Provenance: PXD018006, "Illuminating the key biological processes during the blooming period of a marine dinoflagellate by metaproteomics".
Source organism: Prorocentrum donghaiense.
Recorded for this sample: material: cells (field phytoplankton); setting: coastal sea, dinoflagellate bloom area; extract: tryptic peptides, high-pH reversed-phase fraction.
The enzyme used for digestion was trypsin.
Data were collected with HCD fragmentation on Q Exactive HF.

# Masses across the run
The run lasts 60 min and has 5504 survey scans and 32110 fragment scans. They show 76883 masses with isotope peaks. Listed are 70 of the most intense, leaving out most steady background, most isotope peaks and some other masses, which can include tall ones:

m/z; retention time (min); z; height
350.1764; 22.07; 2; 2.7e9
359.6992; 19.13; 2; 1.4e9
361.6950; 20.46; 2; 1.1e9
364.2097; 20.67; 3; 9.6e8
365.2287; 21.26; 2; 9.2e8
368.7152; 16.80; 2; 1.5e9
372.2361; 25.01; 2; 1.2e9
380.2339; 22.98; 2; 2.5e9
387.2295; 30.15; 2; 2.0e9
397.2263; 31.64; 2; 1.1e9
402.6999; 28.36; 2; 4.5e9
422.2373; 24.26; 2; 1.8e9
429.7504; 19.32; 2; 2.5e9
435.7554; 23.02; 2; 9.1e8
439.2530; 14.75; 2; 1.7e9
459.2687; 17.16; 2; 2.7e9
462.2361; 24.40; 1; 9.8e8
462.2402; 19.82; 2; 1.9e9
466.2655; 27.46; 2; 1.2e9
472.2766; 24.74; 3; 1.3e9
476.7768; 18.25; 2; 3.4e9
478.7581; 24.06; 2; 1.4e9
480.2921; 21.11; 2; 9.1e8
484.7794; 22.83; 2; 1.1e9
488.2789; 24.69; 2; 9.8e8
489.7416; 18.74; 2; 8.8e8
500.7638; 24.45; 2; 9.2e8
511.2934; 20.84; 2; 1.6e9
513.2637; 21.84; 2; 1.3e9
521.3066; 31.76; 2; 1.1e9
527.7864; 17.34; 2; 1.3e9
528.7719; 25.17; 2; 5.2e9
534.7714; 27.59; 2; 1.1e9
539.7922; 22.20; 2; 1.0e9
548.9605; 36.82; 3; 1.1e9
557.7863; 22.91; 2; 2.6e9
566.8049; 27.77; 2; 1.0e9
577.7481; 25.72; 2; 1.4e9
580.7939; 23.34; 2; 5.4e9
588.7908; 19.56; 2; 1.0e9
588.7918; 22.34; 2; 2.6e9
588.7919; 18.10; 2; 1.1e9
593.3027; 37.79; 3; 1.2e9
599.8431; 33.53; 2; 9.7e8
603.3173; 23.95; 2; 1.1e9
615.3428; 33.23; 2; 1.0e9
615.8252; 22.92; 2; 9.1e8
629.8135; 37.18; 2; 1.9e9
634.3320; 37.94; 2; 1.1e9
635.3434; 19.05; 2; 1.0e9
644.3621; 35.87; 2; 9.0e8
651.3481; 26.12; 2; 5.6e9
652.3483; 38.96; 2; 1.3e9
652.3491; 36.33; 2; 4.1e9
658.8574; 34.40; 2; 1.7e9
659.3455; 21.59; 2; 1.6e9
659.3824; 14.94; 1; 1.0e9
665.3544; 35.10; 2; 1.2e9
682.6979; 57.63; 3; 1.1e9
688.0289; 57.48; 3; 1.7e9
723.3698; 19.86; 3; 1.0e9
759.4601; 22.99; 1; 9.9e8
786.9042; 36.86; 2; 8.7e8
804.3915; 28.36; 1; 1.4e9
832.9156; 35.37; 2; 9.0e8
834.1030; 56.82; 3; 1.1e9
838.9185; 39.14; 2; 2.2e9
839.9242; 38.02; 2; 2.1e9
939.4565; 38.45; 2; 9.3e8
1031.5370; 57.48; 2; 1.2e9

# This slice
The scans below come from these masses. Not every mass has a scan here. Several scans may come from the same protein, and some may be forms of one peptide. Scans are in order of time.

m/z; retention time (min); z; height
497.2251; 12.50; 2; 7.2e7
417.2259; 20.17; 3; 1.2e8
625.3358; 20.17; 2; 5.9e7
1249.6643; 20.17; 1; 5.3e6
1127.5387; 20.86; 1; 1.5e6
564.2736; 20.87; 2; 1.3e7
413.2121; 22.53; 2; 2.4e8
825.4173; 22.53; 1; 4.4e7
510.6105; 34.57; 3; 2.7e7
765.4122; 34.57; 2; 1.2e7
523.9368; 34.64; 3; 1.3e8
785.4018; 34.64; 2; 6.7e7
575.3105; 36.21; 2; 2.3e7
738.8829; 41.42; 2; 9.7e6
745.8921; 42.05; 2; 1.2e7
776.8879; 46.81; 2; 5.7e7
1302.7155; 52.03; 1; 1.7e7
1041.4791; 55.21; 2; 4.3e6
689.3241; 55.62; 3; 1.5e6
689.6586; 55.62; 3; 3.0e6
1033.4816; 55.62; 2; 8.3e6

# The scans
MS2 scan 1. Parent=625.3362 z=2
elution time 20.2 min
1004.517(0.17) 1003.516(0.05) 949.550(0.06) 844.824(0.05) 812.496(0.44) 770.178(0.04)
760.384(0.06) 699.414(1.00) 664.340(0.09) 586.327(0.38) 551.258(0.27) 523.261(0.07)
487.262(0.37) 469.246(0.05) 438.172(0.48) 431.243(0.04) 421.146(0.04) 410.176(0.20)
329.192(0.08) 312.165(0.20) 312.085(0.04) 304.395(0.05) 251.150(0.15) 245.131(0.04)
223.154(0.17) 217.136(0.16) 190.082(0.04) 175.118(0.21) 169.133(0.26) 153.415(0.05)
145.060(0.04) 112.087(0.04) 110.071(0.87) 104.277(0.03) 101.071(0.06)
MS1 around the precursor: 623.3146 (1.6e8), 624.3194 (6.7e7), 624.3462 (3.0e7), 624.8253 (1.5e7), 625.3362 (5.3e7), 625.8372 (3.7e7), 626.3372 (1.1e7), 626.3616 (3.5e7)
Best candidate: DGQHIIVGTPGR (near certain)
Protein: RNA helicase (PCOR1329_LOCUS9816, A0ABN9QBJ5, Prorocentrum cordatum)
Fragment matches: {"y7": 699.414, "Imm-H": 110.071, "b4": 438.172, "y8": 812.496, "y6": 586.327, "y5": 487.262, "b5": 551.258, "y1": 175.118, "y3-NH3": 312.165, "a4": 410.176, "HI-CO internal": 223.154, "HI internal": 251.150, "b6": 664.340, "y3": 329.192, "a5": 523.261, "Imm-Q": 101.071, "y9": 949.550, "y5-H2O": 469.246, "b4-NH3": 421.146, "a2": 145.060, "Imm-R-NH3": 112.087}

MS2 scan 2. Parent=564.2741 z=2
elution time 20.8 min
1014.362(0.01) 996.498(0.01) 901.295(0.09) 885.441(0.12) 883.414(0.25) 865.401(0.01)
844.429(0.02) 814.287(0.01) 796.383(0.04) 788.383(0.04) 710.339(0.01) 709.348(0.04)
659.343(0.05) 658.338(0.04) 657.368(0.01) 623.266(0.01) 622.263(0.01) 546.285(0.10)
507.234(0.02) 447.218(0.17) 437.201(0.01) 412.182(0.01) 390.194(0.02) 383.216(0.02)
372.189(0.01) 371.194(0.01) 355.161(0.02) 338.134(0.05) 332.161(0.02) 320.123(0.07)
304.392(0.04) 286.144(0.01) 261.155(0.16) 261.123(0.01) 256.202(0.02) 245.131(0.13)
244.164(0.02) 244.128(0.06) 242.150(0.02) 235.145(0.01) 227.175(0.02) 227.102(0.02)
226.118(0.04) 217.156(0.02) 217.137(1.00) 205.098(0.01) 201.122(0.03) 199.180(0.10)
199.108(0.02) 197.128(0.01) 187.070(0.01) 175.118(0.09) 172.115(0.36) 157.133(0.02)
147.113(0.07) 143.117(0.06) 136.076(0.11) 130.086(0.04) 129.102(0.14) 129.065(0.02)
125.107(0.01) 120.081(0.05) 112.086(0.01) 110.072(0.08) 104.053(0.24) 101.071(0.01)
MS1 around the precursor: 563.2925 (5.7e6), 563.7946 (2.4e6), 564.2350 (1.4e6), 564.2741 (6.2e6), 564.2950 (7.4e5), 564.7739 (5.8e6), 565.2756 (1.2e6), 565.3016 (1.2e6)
Best candidate: MISSYVGENK (near certain)
Protein: 3-oxoacid CoA-transferase (PCOR1329_LOCUS38351, A0ABN9TF23, Prorocentrum cordatum)
Fragment matches: {"a2": 217.137, "y8": 883.414, "Imm-M": 104.053, "y4": 447.218, "y2": 261.155, "y1-H2O": 129.102, "b2": 245.131, "Imm-Y": 136.076, "y5": 546.285, "y1": 147.113, "SSY-H2O internal": 320.123, "y2-NH3": 244.128, "SSY internal": 338.134, "y6": 709.348, "y1-NH3": 130.086, "y7": 796.383, "IS internal": 201.122, "b3": 332.161, "y3": 390.194, "y3-H2O": 372.189, "y9": 996.498, "SSYV internal": 437.201, "y8-H2O": 865.401, "GE internal": 187.070}

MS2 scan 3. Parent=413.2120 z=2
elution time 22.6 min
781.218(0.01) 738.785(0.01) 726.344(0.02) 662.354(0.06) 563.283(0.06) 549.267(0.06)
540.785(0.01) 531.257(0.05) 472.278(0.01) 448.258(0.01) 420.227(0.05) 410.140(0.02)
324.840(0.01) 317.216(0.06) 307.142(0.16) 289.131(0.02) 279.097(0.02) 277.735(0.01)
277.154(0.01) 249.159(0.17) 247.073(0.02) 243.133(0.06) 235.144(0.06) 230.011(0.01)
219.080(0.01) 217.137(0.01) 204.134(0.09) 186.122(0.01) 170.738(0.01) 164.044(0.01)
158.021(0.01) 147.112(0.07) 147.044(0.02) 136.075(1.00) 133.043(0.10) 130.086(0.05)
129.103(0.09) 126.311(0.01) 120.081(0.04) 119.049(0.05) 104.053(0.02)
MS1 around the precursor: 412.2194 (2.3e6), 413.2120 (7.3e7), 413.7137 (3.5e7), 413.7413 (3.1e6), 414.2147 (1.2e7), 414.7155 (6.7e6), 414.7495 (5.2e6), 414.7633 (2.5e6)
Best candidate: VYDMIGK (very likely)
Protein: a variant or close relative of RNA helicase (PCOR1329_LOCUS9816, A0ABN9QBJ5, Prorocentrum cordatum)
Fragment matches: {"Imm-Y": 136.075, "y2": 204.134, "y1-H2O": 129.103, "y1": 147.112, "a2": 235.144, "y3": 317.216, "y5": 563.283, "y1-NH3": 130.086, "DM internal": 247.073, "Imm-M": 104.053, "YD internal": 279.097, "y6": 726.344, "y4": 448.258, "DM-CO internal": 219.080, "y2-H2O": 186.122}

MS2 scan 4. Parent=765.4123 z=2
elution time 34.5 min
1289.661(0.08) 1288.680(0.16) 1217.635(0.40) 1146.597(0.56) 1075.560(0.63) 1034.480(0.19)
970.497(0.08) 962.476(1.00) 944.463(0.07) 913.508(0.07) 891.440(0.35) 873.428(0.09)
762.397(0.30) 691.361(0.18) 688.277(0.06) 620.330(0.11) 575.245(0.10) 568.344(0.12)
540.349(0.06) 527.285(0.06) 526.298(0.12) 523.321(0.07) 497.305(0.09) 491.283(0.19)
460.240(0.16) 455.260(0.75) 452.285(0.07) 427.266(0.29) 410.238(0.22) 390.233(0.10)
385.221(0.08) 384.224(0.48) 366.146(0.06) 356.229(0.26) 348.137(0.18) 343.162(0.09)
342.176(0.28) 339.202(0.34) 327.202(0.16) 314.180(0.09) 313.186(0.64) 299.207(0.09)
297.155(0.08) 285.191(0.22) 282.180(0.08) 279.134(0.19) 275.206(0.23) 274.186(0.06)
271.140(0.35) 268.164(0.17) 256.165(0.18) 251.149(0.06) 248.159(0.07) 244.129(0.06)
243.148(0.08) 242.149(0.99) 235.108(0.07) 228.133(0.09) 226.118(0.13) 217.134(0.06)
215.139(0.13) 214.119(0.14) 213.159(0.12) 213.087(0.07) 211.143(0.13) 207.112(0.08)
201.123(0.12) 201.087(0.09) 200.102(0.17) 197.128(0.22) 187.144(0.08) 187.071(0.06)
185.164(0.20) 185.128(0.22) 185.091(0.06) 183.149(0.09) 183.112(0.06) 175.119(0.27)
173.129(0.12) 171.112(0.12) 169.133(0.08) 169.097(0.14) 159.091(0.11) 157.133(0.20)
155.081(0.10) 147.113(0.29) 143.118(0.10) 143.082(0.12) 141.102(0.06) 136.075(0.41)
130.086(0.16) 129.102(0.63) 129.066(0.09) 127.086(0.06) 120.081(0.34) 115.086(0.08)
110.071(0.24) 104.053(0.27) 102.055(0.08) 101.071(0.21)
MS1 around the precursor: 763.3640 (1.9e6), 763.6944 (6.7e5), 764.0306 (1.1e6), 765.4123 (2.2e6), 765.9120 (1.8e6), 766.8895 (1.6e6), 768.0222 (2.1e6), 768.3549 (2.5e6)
Best candidate: GALAAAIAEAAETDKK (near certain)
Protein: Major basic nuclear protein (PCOR1329_LOCUS84242, A0ABN9YB51, Prorocentrum cordatum)
Fragment matches: {"y9": 962.476, "b3": 242.149, "b6": 455.260, "b4": 313.186, "y10": 1075.560, "y1-H2O": 129.102, "y11": 1146.597, "b5": 384.224, "y12": 1217.635, "y8": 891.440, "y7": 762.397, "y1": 147.113, "a6": 427.266, "a5": 356.229, "y2": 275.206, "a4": 285.191, "AL internal": 185.128, "a2": 101.071, "AL-CO internal": 157.133, "y4": 491.283, "ALA internal": 256.165, "y6": 691.361, "ALAA internal": 327.202, "y13": 1288.680, "y1-NH3": 130.086, "AAA internal": 214.119, "AA internal": 143.082, "b7": 568.344, "y3": 390.233, "AE internal": 201.087, "b2": 129.066, "AEAA internal": 343.162, "y8-H2O": 873.428, "Imm-E": 102.055, "AA-CO internal": 115.086, "y9-H2O": 944.463, "DK internal": 244.129, "a7": 540.349}

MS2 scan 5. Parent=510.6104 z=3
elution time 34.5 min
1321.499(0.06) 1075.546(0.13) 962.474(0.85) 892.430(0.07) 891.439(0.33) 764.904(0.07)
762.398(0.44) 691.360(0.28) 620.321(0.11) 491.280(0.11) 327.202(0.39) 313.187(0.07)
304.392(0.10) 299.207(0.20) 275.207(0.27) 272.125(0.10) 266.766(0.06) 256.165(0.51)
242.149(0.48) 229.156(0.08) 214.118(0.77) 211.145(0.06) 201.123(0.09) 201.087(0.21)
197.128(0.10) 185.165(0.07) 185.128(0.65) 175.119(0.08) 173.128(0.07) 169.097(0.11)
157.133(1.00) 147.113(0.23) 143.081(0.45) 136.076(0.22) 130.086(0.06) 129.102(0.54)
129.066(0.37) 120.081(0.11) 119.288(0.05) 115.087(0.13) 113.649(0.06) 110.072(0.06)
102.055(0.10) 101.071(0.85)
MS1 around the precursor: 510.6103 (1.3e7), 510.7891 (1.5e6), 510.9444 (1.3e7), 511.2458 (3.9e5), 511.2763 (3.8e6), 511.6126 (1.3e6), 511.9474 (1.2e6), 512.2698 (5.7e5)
Same neutral mass as scan 4, at another charge and at about the same time. Recurring here: that scan's b4, y1, y2, y4, y6, y7, y8 and y9.
Best candidate: GALAAAIAEAAETDKK (near certain)
Protein: Major basic nuclear protein (PCOR1329_LOCUS84242, A0ABN9YB51, Prorocentrum cordatum)
Fragment matches: {"AL-CO internal": 157.133, "y9": 962.474, "a2": 101.071, "AAA internal": 214.118, "AL internal": 185.128, "y1-H2O": 129.102, "ALA internal": 256.165, "b3": 242.149, "AA internal": 143.081, "y7": 762.398, "ALAA internal": 327.202, "b2": 129.066, "y8": 891.439, "y6": 691.360, "y2": 275.207, "y1": 147.113, "AE internal": 201.087, "AA-CO internal": 115.087, "y4": 491.280, "y5": 620.321, "Imm-E": 102.055, "AEA internal": 272.125, "b4": 313.187, "y1-NH3": 130.086}

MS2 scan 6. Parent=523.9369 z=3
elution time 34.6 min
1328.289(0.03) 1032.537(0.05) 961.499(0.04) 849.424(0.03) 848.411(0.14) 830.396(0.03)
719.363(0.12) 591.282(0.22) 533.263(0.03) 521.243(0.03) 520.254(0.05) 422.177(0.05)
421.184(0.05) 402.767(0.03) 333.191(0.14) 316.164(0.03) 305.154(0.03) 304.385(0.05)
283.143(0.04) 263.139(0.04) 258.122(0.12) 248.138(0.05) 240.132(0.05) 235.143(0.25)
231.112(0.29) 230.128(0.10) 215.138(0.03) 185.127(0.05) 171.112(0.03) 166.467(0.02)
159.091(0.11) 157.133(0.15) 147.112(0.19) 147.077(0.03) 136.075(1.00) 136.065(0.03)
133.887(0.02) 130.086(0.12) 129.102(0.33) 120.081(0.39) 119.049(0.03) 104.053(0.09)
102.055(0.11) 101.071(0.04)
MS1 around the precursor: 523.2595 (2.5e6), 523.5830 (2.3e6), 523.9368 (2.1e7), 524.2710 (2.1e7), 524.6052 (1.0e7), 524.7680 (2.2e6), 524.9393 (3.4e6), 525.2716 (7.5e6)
Best candidate: QFYVAIEKEEWK (near certain)
Protein: RNA helicase (PCOR1329_LOCUS9816, A0ABN9QBJ5, Prorocentrum cordatum)
Fragment matches: {"Imm-Y": 136.075, "Imm-F": 120.081, "y1-H2O": 129.102, "YV-CO internal": 235.143, "y4": 591.282, "y1": 147.112, "AI-CO internal": 157.133, "y2": 333.191, "y6": 848.411, "y1-NH3": 130.086, "y5": 719.363, "b2-H2O": 258.122, "Imm-E": 102.055, "Imm-W": 159.091, "b4-H2O": 520.254, "b3-NH3": 422.177, "b3-H2O": 421.184, "a2": 248.138, "AI internal": 185.127, "y8": 1032.537, "a1": 101.071, "YV internal": 263.139, "y7": 961.499, "y6-H2O": 830.396, "VA internal": 171.112, "b4-NH3": 521.243, "y2-NH3": 316.164}

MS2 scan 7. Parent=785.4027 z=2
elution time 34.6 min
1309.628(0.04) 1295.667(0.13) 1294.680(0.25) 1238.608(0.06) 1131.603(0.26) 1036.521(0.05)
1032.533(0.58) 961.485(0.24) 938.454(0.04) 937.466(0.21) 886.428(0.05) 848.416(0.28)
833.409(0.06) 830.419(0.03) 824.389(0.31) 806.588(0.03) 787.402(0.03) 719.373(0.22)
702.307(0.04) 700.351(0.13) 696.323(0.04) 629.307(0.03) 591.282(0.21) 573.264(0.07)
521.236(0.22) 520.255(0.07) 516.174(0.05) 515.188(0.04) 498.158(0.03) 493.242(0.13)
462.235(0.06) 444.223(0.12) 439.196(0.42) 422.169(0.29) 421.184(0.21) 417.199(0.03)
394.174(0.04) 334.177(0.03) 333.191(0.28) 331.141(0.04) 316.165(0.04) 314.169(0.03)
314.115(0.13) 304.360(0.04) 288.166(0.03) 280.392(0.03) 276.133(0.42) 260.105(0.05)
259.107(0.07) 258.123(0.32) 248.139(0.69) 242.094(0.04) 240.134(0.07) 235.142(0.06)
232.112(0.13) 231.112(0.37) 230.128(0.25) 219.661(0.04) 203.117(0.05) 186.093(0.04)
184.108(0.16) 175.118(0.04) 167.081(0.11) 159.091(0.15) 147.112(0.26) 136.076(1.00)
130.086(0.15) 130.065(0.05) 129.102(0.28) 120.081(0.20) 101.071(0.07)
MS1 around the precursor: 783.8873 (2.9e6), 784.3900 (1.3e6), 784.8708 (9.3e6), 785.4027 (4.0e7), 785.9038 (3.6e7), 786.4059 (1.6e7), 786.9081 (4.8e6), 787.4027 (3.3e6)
Same neutral mass as scan 6, at another charge and at about the same time. Recurring here: scan 6's y1, y2, y4, y5, y6, y7 and y8.
Best candidate: QFYVAIEKEEWK (near certain)
Protein: RNA helicase (PCOR1329_LOCUS9816, A0ABN9QBJ5, Prorocentrum cordatum)
Fragment matches: {"Imm-Y": 136.076, "a2": 248.139, "y8": 1032.533, "b2": 276.133, "b3": 439.196, "b2-H2O": 258.123, "b3-NH3": 422.169, "y2": 333.191, "y1-H2O": 129.102, "y6": 848.416, "y1": 147.112, "y9": 1131.603, "y10": 1294.680, "y7": 961.485, "b4-NH3": 521.236, "y5": 719.373, "y4": 591.282, "b3-H2O": 421.184, "Imm-F": 120.081, "Imm-W": 159.091, "y1-NH3": 130.086, "y3-H2O": 444.223, "b2-NH3": 259.107, "y4-H2O": 573.264, "b4-H2O": 520.255, "a1": 101.071, "y3": 462.235, "b7-H2O": 833.409, "y2-NH3": 316.165, "YVA internal": 334.177, "AIE internal": 314.169}

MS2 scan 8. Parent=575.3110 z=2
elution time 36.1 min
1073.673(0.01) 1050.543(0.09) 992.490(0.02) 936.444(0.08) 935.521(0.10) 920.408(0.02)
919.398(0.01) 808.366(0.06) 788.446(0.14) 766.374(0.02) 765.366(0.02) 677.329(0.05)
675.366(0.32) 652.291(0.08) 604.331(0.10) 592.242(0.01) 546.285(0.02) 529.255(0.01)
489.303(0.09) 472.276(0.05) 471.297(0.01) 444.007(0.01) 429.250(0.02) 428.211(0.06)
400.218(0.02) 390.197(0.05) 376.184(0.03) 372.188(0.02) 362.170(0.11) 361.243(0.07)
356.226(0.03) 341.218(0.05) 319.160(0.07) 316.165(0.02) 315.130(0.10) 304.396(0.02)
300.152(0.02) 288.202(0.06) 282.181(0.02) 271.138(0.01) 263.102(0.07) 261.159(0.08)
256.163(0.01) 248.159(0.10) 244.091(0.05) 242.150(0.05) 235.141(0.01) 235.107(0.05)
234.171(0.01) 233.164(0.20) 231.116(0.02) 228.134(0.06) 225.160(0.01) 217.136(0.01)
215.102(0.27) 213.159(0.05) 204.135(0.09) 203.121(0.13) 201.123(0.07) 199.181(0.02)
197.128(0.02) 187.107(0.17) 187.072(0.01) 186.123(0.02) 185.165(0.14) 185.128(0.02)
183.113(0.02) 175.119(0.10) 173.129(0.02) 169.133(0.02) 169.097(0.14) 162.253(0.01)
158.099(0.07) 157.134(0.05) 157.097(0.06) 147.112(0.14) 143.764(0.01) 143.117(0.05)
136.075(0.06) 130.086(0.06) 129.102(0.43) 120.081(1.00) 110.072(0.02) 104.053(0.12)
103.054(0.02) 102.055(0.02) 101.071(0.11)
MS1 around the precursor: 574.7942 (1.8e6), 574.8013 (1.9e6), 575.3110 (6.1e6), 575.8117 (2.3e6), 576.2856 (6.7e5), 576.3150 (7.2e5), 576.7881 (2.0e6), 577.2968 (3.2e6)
Best candidate: unknown

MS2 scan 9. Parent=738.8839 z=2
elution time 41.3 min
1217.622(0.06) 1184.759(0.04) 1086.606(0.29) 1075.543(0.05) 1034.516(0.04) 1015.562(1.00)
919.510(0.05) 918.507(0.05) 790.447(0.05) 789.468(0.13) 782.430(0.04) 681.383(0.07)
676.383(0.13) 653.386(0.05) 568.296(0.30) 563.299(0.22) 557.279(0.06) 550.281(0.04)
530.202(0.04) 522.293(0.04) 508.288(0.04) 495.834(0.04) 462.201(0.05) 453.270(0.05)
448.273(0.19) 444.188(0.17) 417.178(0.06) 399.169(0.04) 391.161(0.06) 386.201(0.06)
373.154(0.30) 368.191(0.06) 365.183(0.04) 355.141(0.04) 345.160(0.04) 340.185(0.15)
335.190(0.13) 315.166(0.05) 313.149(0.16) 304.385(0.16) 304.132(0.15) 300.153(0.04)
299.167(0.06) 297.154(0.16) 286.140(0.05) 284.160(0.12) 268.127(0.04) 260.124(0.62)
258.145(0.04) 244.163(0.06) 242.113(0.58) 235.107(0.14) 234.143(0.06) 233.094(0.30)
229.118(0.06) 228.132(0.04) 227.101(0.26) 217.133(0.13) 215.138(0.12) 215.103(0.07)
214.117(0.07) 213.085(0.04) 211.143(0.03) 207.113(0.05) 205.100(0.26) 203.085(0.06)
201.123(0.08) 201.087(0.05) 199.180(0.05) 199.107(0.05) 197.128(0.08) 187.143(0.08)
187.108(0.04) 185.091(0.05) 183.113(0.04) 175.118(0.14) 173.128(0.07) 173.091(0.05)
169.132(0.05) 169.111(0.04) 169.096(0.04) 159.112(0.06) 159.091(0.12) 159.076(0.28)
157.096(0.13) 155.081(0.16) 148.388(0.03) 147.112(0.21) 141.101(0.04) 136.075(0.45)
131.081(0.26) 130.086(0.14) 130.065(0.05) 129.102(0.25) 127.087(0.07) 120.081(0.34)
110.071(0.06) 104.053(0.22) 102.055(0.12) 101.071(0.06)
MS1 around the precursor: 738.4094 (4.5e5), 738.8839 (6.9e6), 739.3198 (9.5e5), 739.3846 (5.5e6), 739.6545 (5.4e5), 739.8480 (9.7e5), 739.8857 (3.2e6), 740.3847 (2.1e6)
Best candidate: SATMAPEILDLTSK (near certain)
Protein: a variant or close relative of RNA helicase (PCOR1329_LOCUS9816, A0ABN9QBJ5, Prorocentrum cordatum)
Fragment matches: {"y9": 1015.562, "b3": 260.124, "b3-H2O": 242.113, "TM internal": 233.094, "b4-H2O": 373.154, "PEILD internal": 568.296, "y10": 1086.606, "b2": 159.076, "TM-CO internal": 205.100, "PE internal": 227.101, "a2": 131.081, "y1-H2O": 129.102, "Imm-M": 104.053, "y5": 563.299, "y1": 147.112, "y4": 448.273, "b5-H2O": 444.188, "AT-H2O internal": 155.081, "PEI internal": 340.185, "ATM internal": 304.132, "y1-NH3": 130.086, "y3": 335.190, "y7": 789.468, "y6": 676.383, "Imm-E": 102.055, "LT internal": 215.138, "LT-H2O internal": 197.128, "LD-CO internal": 201.123, "LT-CO internal": 187.143, "y2": 234.143, "b4": 391.161, "LD internal": 229.118, "y11": 1217.622, "MA internal": 203.085, "PEIL internal": 453.270, "AT internal": 173.091, "y8 13C": 919.510, "b5": 462.201, "PE-CO internal": 199.107, "y8": 918.507, "AP-CO internal": 141.101, "AP internal": 169.096, "y9 2+": 508.288}

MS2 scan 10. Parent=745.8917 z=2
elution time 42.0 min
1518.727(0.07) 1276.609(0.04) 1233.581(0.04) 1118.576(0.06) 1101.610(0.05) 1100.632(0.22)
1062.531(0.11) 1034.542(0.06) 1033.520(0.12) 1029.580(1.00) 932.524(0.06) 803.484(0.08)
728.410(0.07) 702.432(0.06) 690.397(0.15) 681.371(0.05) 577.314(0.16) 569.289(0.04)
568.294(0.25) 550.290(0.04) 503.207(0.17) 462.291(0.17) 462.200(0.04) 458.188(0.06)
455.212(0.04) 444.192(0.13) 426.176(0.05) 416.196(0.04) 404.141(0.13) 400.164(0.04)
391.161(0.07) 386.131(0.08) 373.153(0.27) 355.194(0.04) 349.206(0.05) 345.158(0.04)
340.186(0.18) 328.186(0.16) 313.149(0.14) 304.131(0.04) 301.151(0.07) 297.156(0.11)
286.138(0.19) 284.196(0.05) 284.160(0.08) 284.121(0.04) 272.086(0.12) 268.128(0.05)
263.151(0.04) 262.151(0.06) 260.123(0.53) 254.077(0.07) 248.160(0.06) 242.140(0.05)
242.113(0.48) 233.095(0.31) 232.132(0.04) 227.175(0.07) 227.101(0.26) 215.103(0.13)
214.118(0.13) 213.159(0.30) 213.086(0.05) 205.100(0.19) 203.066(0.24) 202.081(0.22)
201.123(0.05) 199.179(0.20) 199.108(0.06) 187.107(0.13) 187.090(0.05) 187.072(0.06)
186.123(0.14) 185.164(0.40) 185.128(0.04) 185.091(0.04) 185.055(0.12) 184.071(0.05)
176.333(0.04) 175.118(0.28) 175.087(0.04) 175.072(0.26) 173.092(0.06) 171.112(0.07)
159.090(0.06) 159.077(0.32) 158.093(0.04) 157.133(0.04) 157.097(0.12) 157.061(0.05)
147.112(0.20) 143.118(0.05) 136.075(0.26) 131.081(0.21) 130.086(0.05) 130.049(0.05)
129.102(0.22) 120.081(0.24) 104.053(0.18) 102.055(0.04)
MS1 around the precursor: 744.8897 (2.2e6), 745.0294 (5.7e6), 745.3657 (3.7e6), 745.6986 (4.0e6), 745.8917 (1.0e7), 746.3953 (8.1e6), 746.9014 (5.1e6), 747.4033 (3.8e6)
Best candidate: SATMAPEILDLTTK (near certain)
Protein: RNA helicase (PCOR1329_LOCUS9816, A0ABN9QBJ5, Prorocentrum cordatum)
Fragment matches: {"y9": 1029.580, "b3": 260.123, "b3-H2O": 242.113, "b2": 159.077, "b4-H2O": 373.153, "PEILD internal": 568.294, "y1-H2O": 129.102, "y10": 1100.632, "a2": 131.081, "y1": 147.112, "PEI internal": 340.186, "Imm-M": 104.053, "y4": 462.291, "y5": 577.314, "y6": 690.397, "b5-H2O": 444.192, "y7": 803.484, "b4": 391.161, "y8": 932.524, "y2": 248.160, "y1-NH3": 130.086, "y3": 349.206, "a3": 232.132, "ATM internal": 304.131, "Imm-E": 102.055, "b5": 462.200}

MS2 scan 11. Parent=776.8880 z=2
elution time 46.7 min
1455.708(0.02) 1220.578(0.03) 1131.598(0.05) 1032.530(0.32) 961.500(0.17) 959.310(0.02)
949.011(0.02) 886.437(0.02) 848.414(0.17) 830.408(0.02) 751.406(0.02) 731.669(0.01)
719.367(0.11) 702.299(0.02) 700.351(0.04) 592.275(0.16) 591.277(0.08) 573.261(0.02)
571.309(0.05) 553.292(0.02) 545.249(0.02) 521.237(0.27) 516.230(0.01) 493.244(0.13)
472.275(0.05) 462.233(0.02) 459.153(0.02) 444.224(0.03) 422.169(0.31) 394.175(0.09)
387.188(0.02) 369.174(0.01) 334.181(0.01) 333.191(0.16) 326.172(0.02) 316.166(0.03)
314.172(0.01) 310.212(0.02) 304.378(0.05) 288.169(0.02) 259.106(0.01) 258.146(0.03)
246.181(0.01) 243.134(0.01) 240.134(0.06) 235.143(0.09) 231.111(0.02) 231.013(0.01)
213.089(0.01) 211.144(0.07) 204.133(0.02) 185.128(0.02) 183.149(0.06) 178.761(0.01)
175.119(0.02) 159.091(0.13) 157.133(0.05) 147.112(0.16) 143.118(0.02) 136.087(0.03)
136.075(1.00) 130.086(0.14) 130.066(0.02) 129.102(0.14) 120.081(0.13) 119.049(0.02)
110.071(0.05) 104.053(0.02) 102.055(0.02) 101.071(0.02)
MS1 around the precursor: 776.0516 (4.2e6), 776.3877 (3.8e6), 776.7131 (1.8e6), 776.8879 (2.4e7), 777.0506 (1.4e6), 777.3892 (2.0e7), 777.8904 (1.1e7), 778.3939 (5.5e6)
Compared with scan 6, this peptide measures about 17.03 Da lighter. Recurring here: that scan's y1, y2, y4, y5, y6, y7 and y8.
Best candidate: (-17.03)-QFYVAIEKEEWK (near certain)
Protein: RNA helicase (PCOR1329_LOCUS9816, A0ABN9QBJ5, Prorocentrum cordatum)
Fragment matches: {"Imm-Y": 136.075, "y8": 1032.530, "b3": 422.169, "b4": 521.237, "y6": 848.414, "y7": 961.500, "b5": 592.275, "y2": 333.191, "y1": 147.112, "y1-NH3": 130.086, "y1-H2O": 129.102, "Imm-W": 159.091, "a4": 493.244, "Imm-F": 120.081, "y5": 719.367, "a3": 394.175, "y4": 591.277, "EK-H2O internal": 240.134, "AI-CO internal": 157.133, "y9": 1131.598, "y3-H2O": 444.224, "b10": 1220.578, "y2-NH3": 316.166, "EK internal": 258.146, "y4-H2O": 573.261, "y6-H2O": 830.408, "a2": 231.111, "y3": 462.233, "AI internal": 185.128, "Imm-E": 102.055, "EKE internal": 387.188, "Imm-Q": 101.071, "b2": 259.106, "EKE-H2O internal": 369.174, "EKEE internal": 516.230, "IE internal": 243.134, "AIE internal": 314.172}

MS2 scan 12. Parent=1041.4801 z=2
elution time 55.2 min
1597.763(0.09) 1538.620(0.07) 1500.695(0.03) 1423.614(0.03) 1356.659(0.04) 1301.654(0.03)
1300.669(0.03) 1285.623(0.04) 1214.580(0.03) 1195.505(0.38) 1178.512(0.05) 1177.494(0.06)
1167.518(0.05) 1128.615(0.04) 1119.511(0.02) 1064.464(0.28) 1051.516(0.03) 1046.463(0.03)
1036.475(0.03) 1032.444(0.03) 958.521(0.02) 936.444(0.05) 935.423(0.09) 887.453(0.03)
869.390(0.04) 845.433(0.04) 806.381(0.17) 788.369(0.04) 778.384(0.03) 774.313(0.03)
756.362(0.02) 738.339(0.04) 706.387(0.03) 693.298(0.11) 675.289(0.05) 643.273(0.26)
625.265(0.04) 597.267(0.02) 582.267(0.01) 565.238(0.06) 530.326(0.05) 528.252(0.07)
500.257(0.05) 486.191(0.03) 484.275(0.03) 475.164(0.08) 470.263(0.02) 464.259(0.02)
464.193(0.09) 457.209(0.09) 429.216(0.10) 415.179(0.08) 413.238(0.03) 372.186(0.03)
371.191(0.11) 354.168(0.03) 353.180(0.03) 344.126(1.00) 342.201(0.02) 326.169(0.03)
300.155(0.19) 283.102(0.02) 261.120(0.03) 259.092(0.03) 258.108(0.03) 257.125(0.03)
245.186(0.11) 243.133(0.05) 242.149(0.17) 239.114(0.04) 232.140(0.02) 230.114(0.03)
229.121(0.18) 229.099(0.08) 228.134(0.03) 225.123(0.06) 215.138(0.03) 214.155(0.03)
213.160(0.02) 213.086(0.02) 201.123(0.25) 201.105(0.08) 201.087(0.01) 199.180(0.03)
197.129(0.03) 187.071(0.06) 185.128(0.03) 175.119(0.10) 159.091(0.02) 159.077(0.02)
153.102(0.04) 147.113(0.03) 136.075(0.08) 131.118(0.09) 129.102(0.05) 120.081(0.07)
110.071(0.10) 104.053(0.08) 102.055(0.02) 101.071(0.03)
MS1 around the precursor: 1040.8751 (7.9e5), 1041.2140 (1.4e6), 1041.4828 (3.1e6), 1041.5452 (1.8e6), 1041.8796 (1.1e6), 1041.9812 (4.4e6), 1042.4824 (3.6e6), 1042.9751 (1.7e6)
Best candidate: YYHTQIEEMPMDIADLI (near certain)
Protein: RNA helicase (PCOR1329_LOCUS9816, A0ABN9QBJ5, Prorocentrum cordatum)
Fragment matches: {"PMD internal": 344.126, "b9": 1195.505, "b8": 1064.464, "PMDIAD internal": 643.273, "DIA internal": 300.155, "b6": 806.381, "b5": 693.298, "QIE internal": 371.191, "y2": 245.186, "Imm-H": 110.071, "b3": 464.193, "PMDI internal": 457.209, "b7": 935.423, "MPMD internal": 475.164, "DIAD internal": 415.179, "Imm-M": 104.053, "Imm-Y": 136.075, "b12": 1538.620, "b4": 565.238, "b9-H2O": 1177.494, "b5-H2O": 675.289, "a9": 1167.518, "b6-H2O": 788.369, "y4-H2O": 413.238, "Imm-Q": 101.071, "a6": 778.384, "y8": 887.453, "b8-H2O": 1046.463, "a8": 1036.475, "y13-NH3": 1500.695, "QIE-H2O internal": 353.180, "y3-H2O": 342.201, "Imm-E": 102.055}

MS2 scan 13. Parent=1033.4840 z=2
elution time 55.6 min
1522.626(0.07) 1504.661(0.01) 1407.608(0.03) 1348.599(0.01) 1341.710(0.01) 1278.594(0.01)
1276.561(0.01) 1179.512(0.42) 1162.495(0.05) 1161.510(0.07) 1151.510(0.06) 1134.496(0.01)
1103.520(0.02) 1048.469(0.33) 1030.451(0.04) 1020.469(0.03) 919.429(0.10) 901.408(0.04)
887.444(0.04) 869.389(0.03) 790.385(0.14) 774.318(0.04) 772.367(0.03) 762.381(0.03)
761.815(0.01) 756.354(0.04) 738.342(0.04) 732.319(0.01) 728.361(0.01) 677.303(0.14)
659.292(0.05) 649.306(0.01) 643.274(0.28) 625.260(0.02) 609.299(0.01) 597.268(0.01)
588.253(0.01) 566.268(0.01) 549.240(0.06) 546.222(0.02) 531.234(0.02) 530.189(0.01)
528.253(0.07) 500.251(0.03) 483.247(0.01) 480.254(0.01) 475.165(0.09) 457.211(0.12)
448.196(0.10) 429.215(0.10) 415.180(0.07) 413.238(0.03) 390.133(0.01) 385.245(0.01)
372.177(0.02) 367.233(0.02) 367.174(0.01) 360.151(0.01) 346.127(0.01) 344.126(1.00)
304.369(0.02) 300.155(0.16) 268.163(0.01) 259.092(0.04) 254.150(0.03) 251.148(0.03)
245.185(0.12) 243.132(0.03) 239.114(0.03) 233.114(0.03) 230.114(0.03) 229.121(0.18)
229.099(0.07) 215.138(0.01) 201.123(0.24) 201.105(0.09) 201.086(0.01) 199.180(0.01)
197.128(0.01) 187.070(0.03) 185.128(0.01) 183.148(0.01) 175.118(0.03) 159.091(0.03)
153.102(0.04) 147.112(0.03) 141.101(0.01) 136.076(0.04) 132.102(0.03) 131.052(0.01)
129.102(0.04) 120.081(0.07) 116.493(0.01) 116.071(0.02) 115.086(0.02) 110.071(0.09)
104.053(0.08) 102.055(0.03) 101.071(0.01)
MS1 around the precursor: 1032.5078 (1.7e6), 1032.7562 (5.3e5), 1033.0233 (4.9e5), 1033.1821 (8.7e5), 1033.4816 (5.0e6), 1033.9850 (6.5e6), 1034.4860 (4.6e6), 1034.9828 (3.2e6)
Best candidate: FYHTQIEEMPMDIADLI (near certain)
Protein: a variant or close relative of RNA helicase (PCOR1329_LOCUS9816, A0ABN9QBJ5, Prorocentrum cordatum)
Fragment matches: {"PMD internal": 344.126, "b9": 1179.512, "b8": 1048.469, "PMDIAD internal": 643.274, "DIA internal": 300.155, "b6": 790.385, "b5": 677.303, "PMDI internal": 457.211, "y2": 245.185, "b3": 448.196, "b7": 919.429, "Imm-H": 110.071, "MPMD internal": 475.165, "Imm-M": 104.053, "DIAD internal": 415.180, "Imm-F": 120.081, "b9-H2O": 1161.510, "b12": 1522.626, "a9": 1151.510, "b4": 549.240, "b5-H2O": 659.292, "b9-NH3": 1162.495, "Imm-Y": 136.076, "b7-H2O": 901.408, "y8": 887.444, "b8-H2O": 1030.451, "b6-H2O": 772.367, "b11": 1407.608, "Imm-E": 102.055, "y4-H2O": 413.238, "a8": 1020.469, "y1": 132.102, "IEE internal": 372.177, "b4-H2O": 531.234, "b10": 1276.561, "HTQI internal": 480.254, "a5": 649.306, "Imm-Q": 101.071, "EEM internal": 390.133, "b12 2+": 761.815}

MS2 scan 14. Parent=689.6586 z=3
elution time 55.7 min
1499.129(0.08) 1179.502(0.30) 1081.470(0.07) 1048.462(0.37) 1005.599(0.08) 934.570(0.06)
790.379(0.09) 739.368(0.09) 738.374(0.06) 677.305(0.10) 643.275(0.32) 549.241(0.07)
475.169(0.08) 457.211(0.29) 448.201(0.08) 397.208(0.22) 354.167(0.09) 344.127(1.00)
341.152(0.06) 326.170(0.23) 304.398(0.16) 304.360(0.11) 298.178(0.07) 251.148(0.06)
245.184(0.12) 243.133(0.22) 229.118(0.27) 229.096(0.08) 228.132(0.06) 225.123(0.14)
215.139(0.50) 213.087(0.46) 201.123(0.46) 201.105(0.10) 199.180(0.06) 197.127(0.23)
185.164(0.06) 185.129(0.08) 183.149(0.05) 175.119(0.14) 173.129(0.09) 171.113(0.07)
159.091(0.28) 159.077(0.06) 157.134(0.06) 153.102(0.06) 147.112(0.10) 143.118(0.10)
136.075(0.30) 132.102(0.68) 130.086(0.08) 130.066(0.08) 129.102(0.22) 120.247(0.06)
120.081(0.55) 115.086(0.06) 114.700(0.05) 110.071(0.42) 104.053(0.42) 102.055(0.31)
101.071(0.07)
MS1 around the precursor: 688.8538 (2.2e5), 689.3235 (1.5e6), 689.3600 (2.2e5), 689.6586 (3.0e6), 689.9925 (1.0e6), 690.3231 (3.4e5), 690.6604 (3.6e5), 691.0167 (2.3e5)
Best candidate: FYHTQIEEMPMDIADLI via the M+1 peak (near certain)
Protein: a variant or close relative of RNA helicase (PCOR1329_LOCUS9816, A0ABN9QBJ5, Prorocentrum cordatum)
Fragment matches: {"PMD internal": 344.127, "y1": 132.102, "Imm-F": 120.081, "Imm-M": 104.053, "Imm-H": 110.071, "b8": 1048.462, "PMDIAD internal": 643.275, "Imm-E": 102.055, "b9": 1179.502, "Imm-Y": 136.075, "PMDI internal": 457.211, "y2": 245.184, "b5": 677.305, "b6": 790.379, "b3": 448.201, "b4": 549.241, "Imm-Q": 101.071}

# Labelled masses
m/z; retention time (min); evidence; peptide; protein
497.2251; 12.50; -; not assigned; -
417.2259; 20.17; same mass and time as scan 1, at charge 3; DGQHIIVGTPGR; RNA helicase (A0ABN9QBJ5)
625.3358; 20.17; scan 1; DGQHIIVGTPGR; RNA helicase (A0ABN9QBJ5)
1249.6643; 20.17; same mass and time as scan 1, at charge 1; DGQHIIVGTPGR; RNA helicase (A0ABN9QBJ5)
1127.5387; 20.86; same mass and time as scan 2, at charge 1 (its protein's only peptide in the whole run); MISSYVGENK; 3-oxoacid CoA-transferase (A0ABN9TF23) (rests on one peptide)
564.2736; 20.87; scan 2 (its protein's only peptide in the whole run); MISSYVGENK; 3-oxoacid CoA-transferase (A0ABN9TF23) (rests on one peptide)
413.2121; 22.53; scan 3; VYDMIGK; a variant or close relative of RNA helicase (A0ABN9QBJ5)
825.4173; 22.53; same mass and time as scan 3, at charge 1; VYDMIGK; a variant or close relative of RNA helicase (A0ABN9QBJ5)
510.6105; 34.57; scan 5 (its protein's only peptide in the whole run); GALAAAIAEAAETDKK; Major basic nuclear protein (A0ABN9YB51) (rests on one peptide)
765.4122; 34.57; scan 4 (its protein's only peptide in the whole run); GALAAAIAEAAETDKK; Major basic nuclear protein (A0ABN9YB51) (rests on one peptide)
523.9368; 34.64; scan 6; QFYVAIEKEEWK; RNA helicase (A0ABN9QBJ5)
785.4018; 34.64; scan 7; QFYVAIEKEEWK; RNA helicase (A0ABN9QBJ5)
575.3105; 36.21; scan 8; not assigned; -
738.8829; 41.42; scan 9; SATMAPEILDLTSK; a variant or close relative of RNA helicase (A0ABN9QBJ5)
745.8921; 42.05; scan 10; SATMAPEILDLTTK; RNA helicase (A0ABN9QBJ5)
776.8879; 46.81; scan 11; (-17.03)-QFYVAIEKEEWK; RNA helicase (A0ABN9QBJ5)
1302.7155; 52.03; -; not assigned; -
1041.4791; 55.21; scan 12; YYHTQIEEMPMDIADLI; RNA helicase (A0ABN9QBJ5)
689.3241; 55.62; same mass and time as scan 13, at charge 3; FYHTQIEEMPMDIADLI; a variant or close relative of RNA helicase (A0ABN9QBJ5)
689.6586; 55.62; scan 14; FYHTQIEEMPMDIADLI via the M+1 peak; a variant or close relative of RNA helicase (A0ABN9QBJ5)
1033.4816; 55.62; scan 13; FYHTQIEEMPMDIADLI; a variant or close relative of RNA helicase (A0ABN9QBJ5)

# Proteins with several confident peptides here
- Scans 1, 3, 6, 7, 9, 10, 11, 12, 13 and 14: 7 peptides of RNA helicase (PCOR1329_LOCUS9816, A0ABN9QBJ5, Prorocentrum cordatum) or of its close relatives.